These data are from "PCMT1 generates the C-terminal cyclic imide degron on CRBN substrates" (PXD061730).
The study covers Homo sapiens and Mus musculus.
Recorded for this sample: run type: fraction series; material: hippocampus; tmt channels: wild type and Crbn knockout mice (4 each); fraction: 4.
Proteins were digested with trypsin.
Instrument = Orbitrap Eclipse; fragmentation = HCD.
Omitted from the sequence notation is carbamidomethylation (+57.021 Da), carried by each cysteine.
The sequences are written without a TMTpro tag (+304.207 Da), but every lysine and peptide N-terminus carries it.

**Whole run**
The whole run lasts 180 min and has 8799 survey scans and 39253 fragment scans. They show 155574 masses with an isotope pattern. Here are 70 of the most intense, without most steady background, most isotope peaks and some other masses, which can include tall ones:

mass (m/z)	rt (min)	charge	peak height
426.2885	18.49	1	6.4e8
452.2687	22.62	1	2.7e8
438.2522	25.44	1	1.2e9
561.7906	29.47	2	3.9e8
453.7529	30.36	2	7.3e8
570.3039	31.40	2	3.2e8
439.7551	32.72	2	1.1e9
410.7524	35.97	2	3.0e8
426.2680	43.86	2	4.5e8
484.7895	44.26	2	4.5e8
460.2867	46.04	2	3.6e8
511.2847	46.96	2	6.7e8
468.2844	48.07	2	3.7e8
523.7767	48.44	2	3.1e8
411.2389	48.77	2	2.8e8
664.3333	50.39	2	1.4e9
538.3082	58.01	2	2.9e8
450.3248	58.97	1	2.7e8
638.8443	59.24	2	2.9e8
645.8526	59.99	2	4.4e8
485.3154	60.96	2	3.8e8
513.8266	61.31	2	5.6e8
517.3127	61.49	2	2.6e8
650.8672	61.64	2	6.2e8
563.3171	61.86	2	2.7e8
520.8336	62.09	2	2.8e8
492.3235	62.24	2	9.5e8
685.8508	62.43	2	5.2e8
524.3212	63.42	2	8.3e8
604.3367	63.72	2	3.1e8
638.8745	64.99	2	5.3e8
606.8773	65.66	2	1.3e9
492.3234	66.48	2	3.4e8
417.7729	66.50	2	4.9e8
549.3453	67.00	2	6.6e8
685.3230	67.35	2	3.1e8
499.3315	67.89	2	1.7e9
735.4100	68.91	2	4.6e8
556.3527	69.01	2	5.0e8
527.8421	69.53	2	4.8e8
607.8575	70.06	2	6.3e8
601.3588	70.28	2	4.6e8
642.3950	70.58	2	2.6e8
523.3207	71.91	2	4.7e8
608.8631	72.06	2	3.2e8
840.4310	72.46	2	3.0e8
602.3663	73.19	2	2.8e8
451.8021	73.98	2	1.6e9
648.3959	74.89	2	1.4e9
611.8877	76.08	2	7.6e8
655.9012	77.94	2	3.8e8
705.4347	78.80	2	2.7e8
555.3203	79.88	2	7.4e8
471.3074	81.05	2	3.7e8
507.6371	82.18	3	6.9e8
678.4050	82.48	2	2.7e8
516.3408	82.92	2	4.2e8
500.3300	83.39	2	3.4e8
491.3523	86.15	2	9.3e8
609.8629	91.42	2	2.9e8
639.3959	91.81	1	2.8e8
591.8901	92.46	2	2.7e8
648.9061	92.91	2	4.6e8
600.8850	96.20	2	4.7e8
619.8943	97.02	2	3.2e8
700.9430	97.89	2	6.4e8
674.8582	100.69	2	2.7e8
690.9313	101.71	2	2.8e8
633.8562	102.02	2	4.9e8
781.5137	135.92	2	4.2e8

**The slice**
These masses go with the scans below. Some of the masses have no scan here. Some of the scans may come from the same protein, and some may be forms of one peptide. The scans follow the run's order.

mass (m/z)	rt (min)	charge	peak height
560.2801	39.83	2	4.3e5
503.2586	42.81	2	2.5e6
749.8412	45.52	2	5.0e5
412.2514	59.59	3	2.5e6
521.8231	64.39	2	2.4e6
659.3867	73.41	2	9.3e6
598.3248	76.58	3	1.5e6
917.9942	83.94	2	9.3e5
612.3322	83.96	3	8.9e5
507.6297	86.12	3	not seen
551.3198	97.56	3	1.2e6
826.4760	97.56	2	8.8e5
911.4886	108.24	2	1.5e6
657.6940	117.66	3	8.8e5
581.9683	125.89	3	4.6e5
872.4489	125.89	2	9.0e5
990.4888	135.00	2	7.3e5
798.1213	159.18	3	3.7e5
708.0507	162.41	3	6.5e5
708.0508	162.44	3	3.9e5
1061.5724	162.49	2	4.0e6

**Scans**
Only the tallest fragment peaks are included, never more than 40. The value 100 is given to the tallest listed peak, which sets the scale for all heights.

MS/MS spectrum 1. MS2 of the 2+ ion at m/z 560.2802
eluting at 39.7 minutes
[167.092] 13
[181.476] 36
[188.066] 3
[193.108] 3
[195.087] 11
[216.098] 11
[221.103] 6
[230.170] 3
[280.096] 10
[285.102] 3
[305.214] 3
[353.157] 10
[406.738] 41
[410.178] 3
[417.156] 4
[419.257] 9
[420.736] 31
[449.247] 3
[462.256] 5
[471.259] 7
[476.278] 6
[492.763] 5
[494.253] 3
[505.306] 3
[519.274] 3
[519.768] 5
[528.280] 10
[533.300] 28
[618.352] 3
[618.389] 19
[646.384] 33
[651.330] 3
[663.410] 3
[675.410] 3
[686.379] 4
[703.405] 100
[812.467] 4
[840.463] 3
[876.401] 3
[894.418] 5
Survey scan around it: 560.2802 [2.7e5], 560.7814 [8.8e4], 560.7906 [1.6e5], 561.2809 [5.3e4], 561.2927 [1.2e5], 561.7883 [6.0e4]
Ion assignments:
703.405  b5
646.384  b4
420.736  b6²⁺
533.300  b3
618.389  a4
167.092  internal GH-CO
216.098  y2-CH4SO
195.087  internal GH
528.280  precursor-CH4SO²⁺
353.157  y3-CH4SO
280.096  y2
419.257  b1
476.278  b2
417.156  y3
812.467  a6
686.379  b5-NH3
305.214  tag ion
675.410  a5
494.253  b7²⁺
505.306  a3
840.463  b6
410.178  y4-CH4SO
285.102  internal HM[Oxidation]
Top hit: NGGLGHM[Oxidation]N
Certainty: high, 99%
Runners-up: none

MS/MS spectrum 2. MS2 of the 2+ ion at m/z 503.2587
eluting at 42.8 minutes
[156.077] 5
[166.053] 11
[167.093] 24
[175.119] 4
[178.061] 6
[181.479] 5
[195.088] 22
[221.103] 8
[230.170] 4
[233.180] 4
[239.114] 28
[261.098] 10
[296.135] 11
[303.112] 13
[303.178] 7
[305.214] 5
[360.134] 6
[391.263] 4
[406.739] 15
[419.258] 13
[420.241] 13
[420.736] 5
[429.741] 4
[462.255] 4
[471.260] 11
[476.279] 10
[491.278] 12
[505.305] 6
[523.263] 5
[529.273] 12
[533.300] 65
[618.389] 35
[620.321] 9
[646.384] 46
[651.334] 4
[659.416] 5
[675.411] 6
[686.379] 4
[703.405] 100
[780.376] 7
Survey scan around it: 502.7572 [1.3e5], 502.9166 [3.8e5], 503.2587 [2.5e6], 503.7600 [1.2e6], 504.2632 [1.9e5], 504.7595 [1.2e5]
Relative to scan 1, the neutral mass is about 114.04 Da lighter. The peaks in common include scan 1's b1, b2, b3, b4, b5 and b6²⁺. Moved by the same mass: scan 1's y2 to 166.053 (y1 here), y3 to 303.112 (y2 here).
Ion assignments:
703.405  b5
533.300  b3
646.384  b4
618.389  a4
239.114  y2-CH4SO
167.093  internal GH-CO
195.088  internal GH
303.112  y2
419.258  b1
296.135  y3-CH4SO
166.053  y1
471.260  precursor-CH4SO²⁺
476.279  b2
675.411  a5
360.134  y3
505.305  a3
523.263  y6-CH4SO
420.736  b6²⁺
305.214  tag ion
391.263  a1
686.379  b5-NH3
Top hit: NGGLGHM[Oxidation]
Certainty: high, 99%
Runners-up: none

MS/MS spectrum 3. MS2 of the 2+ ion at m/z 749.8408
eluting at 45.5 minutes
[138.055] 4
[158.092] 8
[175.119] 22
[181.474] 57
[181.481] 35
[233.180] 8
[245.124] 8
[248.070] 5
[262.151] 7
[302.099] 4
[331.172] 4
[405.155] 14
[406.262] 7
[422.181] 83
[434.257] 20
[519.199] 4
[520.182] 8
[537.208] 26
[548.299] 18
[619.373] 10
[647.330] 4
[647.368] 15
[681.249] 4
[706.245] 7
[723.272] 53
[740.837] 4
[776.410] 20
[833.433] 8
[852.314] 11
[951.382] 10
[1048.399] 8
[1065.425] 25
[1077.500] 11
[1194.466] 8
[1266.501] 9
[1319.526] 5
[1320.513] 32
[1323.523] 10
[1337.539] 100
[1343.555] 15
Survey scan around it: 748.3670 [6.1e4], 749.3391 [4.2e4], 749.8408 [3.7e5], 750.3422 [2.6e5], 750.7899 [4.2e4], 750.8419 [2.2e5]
Ion assignments:
422.181  y3
723.272  y6
537.208  y4
1065.425  y9
175.119  y1
776.410  b4
434.257  b1
548.299  b2
647.368  b3
405.155  y3-NH3
852.314  y7
1077.500  b7
619.373  a3
951.382  y8
158.092  y1-NH3
245.124  y2-NH3
1048.399  y9-NH3
833.433  b5
520.182  y4-NH3
262.151  y2
706.245  y6-NH3
406.262  a1
248.070  internal CS
740.837  precursor-H2O²⁺
519.199  y4-H2O
302.099  internal GED
Top hit: ENVEGEDCSR
Certainty: high, 99%
Runners-up: none

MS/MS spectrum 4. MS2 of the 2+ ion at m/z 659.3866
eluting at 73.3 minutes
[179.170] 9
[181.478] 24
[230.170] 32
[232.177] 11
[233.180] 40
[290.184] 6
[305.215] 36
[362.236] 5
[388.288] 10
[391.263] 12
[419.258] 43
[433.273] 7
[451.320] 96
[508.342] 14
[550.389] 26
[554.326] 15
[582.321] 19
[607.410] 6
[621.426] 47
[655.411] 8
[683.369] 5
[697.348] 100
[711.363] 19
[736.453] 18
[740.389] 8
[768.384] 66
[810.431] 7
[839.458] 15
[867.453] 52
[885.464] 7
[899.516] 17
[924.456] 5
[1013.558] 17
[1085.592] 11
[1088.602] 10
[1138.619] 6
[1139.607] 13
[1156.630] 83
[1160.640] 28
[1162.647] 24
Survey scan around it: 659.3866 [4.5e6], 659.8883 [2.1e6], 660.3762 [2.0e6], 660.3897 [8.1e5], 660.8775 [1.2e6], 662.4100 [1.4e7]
Ion assignments:
451.320  y1
867.453  b6
419.258  b2
305.215  tag ion
711.363  b4
582.321  b3
736.453  y4
899.516  y5
554.326  a3
839.458  a6
508.342  y2
391.263  a2
810.431  b5
607.410  y3
683.369  a4
362.236  b1
Top hit: GGYEVGK
Certainty: low, 45%
Runners-up: GYGEVGK (very low, 30%)
These differ by one swap of neighbours.

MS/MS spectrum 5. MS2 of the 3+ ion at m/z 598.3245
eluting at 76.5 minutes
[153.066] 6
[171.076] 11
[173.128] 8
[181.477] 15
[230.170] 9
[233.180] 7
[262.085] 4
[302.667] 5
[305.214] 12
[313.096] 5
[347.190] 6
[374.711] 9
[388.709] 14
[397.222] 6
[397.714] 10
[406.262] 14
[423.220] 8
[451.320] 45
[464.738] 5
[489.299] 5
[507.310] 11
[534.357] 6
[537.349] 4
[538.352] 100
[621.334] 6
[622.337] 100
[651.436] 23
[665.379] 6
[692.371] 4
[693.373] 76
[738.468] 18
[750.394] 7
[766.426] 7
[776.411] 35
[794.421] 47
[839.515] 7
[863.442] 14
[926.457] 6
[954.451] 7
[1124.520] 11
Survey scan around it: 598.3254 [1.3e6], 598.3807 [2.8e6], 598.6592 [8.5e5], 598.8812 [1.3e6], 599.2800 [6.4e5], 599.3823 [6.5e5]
Ion assignments:
622.337  b3
538.352  y2
693.373  b4
794.421  b5
451.320  y1
776.411  b5-H2O
651.436  y3
738.468  y4
406.262  b1
305.214  tag ion
507.310  b2
1124.520  b8-H2O
839.515  y5
954.451  b6
766.426  a5
926.457  a6
665.379  a4
489.299  b2-H2O
262.085  internal TC
Top hit: TTDATCTSLSK
Certainty: high, 99%
Runners-up: none

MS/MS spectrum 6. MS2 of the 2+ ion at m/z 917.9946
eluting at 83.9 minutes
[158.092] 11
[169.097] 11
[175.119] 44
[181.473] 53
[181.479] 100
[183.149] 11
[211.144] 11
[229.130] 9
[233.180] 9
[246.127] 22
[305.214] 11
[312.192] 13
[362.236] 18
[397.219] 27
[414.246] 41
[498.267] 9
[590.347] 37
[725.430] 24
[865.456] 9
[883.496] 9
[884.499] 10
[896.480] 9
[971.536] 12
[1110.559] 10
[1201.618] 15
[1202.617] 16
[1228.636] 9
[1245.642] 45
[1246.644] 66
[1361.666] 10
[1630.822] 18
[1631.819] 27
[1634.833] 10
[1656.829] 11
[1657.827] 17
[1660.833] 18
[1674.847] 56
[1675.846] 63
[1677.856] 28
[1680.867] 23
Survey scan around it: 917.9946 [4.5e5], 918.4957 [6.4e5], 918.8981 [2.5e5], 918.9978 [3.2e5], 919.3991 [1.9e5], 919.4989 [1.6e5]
Ion assignments:
1246.644  y13 isotope
1245.642  y13
175.119  y1
414.246  y4
590.347  b3
397.219  y4-NH3
725.430  y7
362.236  b1
312.192  internal TPL
305.214  tag ion
158.092  y1-NH3
1110.559  b9
229.130  y2-NH3
865.456  b6
498.267  y5-NH3
883.496  y9
Top hit: GLDSSTSGTPLTPAAR
Certainty: fairly high, 90%
Runners-up: none

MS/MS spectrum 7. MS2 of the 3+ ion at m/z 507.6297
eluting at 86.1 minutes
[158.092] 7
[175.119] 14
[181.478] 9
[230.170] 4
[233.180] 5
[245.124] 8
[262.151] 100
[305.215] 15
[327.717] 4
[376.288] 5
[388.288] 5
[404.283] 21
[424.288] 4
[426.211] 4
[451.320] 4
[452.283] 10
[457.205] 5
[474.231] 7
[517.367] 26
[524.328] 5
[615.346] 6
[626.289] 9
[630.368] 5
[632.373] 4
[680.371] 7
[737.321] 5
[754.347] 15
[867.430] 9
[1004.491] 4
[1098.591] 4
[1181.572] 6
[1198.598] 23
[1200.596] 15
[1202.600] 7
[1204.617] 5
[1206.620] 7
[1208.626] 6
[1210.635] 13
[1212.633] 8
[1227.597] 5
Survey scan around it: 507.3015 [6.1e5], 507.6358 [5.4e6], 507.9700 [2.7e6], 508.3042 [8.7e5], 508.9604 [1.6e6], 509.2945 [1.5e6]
Ion assignments:
262.151  y2
305.215  tag ion
175.119  y1
452.283  b1
245.124  y2-NH3
474.231  y4
158.092  y1-NH3
615.346  b2
524.328  b3²⁺
457.205  y4-NH3
630.368  b5²⁺
424.288  a1
Top hit: FYKPDSR
Certainty: high, 98%
Runners-up: none

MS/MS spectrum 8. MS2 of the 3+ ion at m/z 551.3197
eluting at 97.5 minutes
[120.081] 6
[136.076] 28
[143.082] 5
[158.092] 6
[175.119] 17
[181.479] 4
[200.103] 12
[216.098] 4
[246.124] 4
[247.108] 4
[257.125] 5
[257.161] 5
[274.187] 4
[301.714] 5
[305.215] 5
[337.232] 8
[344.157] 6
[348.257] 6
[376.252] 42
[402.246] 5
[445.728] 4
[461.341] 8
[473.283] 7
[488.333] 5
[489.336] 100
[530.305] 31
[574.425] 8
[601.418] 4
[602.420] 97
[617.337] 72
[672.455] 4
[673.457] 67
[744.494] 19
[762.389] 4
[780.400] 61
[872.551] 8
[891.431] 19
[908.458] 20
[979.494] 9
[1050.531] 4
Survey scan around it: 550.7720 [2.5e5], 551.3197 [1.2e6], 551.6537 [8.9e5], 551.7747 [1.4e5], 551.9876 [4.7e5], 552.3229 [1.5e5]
Ion assignments:
489.336  b2
602.420  b3
617.337  y6
673.457  b4
780.400  y7
376.252  b1
530.305  y5
136.076  immonium Y
908.458  y8
744.494  b5
891.431  y8-NH3
175.119  y1
200.103  internal AQ
979.494  y9
872.551  b6
574.425  a3
461.341  a2
473.283  y4
344.157  internal SGAQ
158.092  y1-NH3
348.257  a1
143.082  internal AA
257.125  internal GAQ
257.161  y2-NH3
402.246  y3
305.215  tag ion
1050.531  y10
762.389  y7-H2O
274.187  y2
216.098  internal SGA
445.728  y8-H2O²⁺
Top hit: ALIAAQYSGAQVR
Certainty: high, 99%
Runners-up: none

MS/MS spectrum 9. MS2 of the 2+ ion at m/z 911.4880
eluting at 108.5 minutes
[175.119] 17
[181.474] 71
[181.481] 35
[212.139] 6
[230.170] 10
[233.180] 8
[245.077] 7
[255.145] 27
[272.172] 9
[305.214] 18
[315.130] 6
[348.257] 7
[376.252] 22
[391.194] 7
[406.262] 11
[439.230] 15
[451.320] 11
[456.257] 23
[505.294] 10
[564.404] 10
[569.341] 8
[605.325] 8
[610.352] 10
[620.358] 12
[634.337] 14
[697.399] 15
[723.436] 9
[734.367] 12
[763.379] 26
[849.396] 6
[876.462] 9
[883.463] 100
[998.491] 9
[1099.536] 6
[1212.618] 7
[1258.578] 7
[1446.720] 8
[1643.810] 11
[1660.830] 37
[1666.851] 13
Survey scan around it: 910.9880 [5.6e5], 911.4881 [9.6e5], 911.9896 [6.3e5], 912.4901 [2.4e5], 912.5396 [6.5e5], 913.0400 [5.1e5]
Ion assignments:
883.463  y8
255.145  y2-NH3
456.257  y4
376.252  b1
305.214  tag ion
175.119  y1
697.399  y6
439.230  y4-NH3
610.352  b3
272.172  y2
723.436  b4
998.491  y9
1446.720  y13
569.341  y5
1212.618  y11
348.257  a1
315.130  internal GEQ
1099.536  y10
Top hit: ASFITDGEQLPSPR
Certainty: high, 99%
Runners-up: none

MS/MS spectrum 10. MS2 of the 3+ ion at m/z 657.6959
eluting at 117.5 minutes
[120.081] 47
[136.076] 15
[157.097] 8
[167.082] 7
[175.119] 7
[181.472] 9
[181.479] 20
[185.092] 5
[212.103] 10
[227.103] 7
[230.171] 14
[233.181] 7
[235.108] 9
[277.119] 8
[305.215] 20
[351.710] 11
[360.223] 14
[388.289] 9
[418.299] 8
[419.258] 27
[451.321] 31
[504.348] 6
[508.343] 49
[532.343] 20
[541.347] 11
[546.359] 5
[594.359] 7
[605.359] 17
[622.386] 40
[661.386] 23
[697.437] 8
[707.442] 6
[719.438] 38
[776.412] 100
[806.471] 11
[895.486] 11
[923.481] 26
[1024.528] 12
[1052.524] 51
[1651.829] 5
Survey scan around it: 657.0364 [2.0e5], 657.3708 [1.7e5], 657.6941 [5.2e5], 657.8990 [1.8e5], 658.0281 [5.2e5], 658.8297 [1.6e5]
Ion assignments:
776.412  b4
1052.524  b6
508.343  y2
120.081  immonium F
622.386  y3
719.438  y4
451.321  y1
419.258  b1
923.481  b5
661.386  b3
532.343  b2
305.215  tag ion
605.359  y3-NH3
360.223  y4²⁺
1024.528  a6
806.471  y5
351.710  y4-NH3²⁺
895.486  a5
212.103  internal PN
277.119  internal FE
157.097  internal SP-CO
167.082  internal SP-H2O
504.348  a2
185.092  internal SP
Top hit: NLEDFEISPNGK
Certainty: high, 99%
Runners-up: none

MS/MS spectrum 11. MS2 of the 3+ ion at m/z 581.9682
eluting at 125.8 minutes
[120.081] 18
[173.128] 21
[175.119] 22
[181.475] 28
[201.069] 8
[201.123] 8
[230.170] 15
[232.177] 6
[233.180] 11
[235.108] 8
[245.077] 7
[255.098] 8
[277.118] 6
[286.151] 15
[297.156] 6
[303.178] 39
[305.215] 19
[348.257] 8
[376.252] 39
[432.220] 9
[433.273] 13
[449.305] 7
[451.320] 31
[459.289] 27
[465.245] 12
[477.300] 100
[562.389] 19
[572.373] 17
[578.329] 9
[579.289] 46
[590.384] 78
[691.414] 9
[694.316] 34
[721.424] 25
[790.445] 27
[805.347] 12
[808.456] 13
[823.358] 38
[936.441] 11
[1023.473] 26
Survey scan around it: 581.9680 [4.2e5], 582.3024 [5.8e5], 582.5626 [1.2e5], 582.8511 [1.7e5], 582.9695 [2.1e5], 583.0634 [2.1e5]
Ion assignments:
477.300  b2
590.384  b3
579.289  y4
303.178  y2
376.252  b1
823.358  y6
694.316  y5
459.289  b2-H2O
790.445  b5-H2O
1023.473  y8
721.424  b4
175.119  y1
173.128  internal SL-CO
562.389  a3
305.215  tag ion
120.081  immonium F
572.373  b3-H2O
286.151  y2-NH3
808.456  b5
805.347  y6-H2O
936.441  y7
432.220  y3
201.123  internal SL
348.257  a1
449.305  a2
245.077  internal ED
277.118  internal FE
Top hit: ATIMSLEDFEQR
Certainty: high, 99%
Runners-up: none

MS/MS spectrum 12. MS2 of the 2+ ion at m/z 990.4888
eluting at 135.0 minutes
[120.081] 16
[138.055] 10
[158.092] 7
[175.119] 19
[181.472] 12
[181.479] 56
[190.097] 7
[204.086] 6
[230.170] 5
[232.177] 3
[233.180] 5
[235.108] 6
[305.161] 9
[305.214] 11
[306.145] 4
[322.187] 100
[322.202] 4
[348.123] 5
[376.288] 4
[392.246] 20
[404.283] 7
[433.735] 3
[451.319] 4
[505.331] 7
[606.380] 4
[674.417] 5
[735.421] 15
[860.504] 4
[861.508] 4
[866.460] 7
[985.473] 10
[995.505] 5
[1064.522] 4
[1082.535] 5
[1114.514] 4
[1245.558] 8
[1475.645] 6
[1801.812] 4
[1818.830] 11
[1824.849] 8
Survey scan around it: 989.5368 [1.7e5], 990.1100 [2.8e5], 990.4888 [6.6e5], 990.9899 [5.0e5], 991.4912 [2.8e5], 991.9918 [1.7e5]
Ion assignments:
322.187  y2
392.246  b1
175.119  y1
120.081  immonium F
735.421  b4
305.214  tag ion
985.473  y9
305.161  y2-NH3
1245.558  y11
158.092  y1-NH3
505.331  b2
866.460  b5
1475.645  y13
235.108  internal SF
995.505  b6
348.123  internal MES
1082.535  b7
606.380  b3
306.145  internal SFA
1114.514  y10
1064.522  b7-H2O
Top hit: SITEMESFAATADFR
Certainty: high, 99%
Runners-up: none

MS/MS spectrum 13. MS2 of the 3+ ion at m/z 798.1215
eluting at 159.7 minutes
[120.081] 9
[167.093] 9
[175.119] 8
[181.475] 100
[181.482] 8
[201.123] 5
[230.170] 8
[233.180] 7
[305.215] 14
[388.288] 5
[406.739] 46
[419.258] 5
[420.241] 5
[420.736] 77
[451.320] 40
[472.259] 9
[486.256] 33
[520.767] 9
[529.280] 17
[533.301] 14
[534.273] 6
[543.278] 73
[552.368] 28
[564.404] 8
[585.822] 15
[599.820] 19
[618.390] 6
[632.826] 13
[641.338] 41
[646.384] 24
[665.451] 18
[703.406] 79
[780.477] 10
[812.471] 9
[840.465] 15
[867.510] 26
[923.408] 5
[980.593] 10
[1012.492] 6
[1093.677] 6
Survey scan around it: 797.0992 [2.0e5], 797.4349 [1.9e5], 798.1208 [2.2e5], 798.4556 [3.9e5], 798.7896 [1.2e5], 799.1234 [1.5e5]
Relative to scan 1, this peptide measures about 1272.80 Da heavier. Recurring here: scan 1's b1, b3, b4, b5, b6 and b6²⁺.
Ion assignments:
703.406  b5
420.736  b6²⁺
543.278  b8²⁺
641.338  b10-H2O²⁺
451.320  y1
486.256  b7²⁺
552.368  y2
867.510  y5
646.384  b4
599.820  b9²⁺
665.451  y3
840.465  b6
305.215  tag ion
533.301  b3
980.593  y6
780.477  y4
812.471  a6
618.390  a4
1093.677  y7
534.273  b8-H2O²⁺
201.123  internal LS
419.258  b1
Top hit: NGGLGHMNITLLSDITK
Certainty: high, 99%
Runners-up: none

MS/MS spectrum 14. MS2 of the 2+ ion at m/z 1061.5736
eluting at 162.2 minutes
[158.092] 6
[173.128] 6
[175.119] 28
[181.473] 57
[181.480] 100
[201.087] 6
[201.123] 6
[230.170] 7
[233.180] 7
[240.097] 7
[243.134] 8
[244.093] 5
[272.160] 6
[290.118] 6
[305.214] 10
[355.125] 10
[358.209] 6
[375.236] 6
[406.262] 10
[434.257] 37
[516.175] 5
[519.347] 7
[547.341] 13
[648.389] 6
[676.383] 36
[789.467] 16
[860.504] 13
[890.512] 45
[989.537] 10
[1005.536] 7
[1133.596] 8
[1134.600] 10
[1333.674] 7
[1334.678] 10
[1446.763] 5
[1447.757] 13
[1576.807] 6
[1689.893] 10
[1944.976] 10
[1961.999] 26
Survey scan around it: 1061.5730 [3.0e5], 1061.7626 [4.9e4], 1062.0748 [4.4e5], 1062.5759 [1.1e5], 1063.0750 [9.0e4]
Ion assignments:
890.512  y8
434.257  b1
676.383  b3
175.119  y1
789.467  b4
860.504  b5
547.341  b2
1334.678  y12 isotope
406.262  a1
305.214  tag ion
1134.600  y10 isotope
989.537  b6
1133.596  y10
243.134  internal IE
1333.674  y12
519.347  a2
1005.536  y9
358.209  y3-NH3
648.389  a3
272.160  internal SAL
290.118  internal MSA
201.123  internal IS
173.128  internal IS-CO
158.092  y1-NH3
375.236  y3
201.087  internal AE
244.093  internal QD
1446.763  y13
Top hit: EIEIAEQDMSALISLR
Certainty: high, 99%
Runners-up: none

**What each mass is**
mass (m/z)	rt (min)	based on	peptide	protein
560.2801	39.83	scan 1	NGGLGHM[Oxidation]N	Prdx3
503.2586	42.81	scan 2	NGGLGHM[Oxidation]	Prdx3
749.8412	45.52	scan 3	ENVEGEDCSR	Lama2
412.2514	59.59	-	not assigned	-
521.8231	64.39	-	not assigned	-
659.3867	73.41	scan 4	GGYEVGK (only a guess)	-
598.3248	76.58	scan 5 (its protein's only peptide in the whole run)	TTDATCTSLSK	Fbxl20 (rests on one peptide)
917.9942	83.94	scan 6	GLDSSTSGTPLTPAAR	Nde1
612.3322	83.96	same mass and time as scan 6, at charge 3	GLDSSTSGTPLTPAAR	Nde1
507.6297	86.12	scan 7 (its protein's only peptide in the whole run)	FYKPDSR	Mrpl3 (rests on one peptide)
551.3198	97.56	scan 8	ALIAAQYSGAQVR	Eef1g
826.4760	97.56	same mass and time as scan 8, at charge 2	ALIAAQYSGAQVR	Eef1g
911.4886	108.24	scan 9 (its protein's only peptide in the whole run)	ASFITDGEQLPSPR	Amacr (rests on one peptide)
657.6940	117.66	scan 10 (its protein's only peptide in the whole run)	NLEDFEISPNGK	Nwd2 (rests on one peptide)
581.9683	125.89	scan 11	ATIMSLEDFEQR	Nde1
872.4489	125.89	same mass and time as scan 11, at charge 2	ATIMSLEDFEQR	Nde1
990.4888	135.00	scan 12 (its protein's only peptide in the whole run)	SITEMESFAATADFR	Rala (rests on one peptide)
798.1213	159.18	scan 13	NGGLGHMNITLLSDITK	Prdx3
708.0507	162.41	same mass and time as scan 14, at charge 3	EIEIAEQDMSALISLR	Ahcyl1
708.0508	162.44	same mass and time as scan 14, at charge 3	EIEIAEQDMSALISLR	Ahcyl1
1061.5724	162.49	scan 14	EIEIAEQDMSALISLR	Ahcyl1

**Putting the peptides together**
- Scans 1, 2 and 13: 3 peptides of Thioredoxin-dependent peroxide reductase, mitochondrial (Prdx3, P20108). These scans cover residues 151-167 of its 257 residues.
- Scans 6 and 11: 2 peptides of Nuclear distribution protein nudE homolog 1 (Nde1, Q9CZA6). These scans cover residues 130-141 and 235-250 of its 344 residues.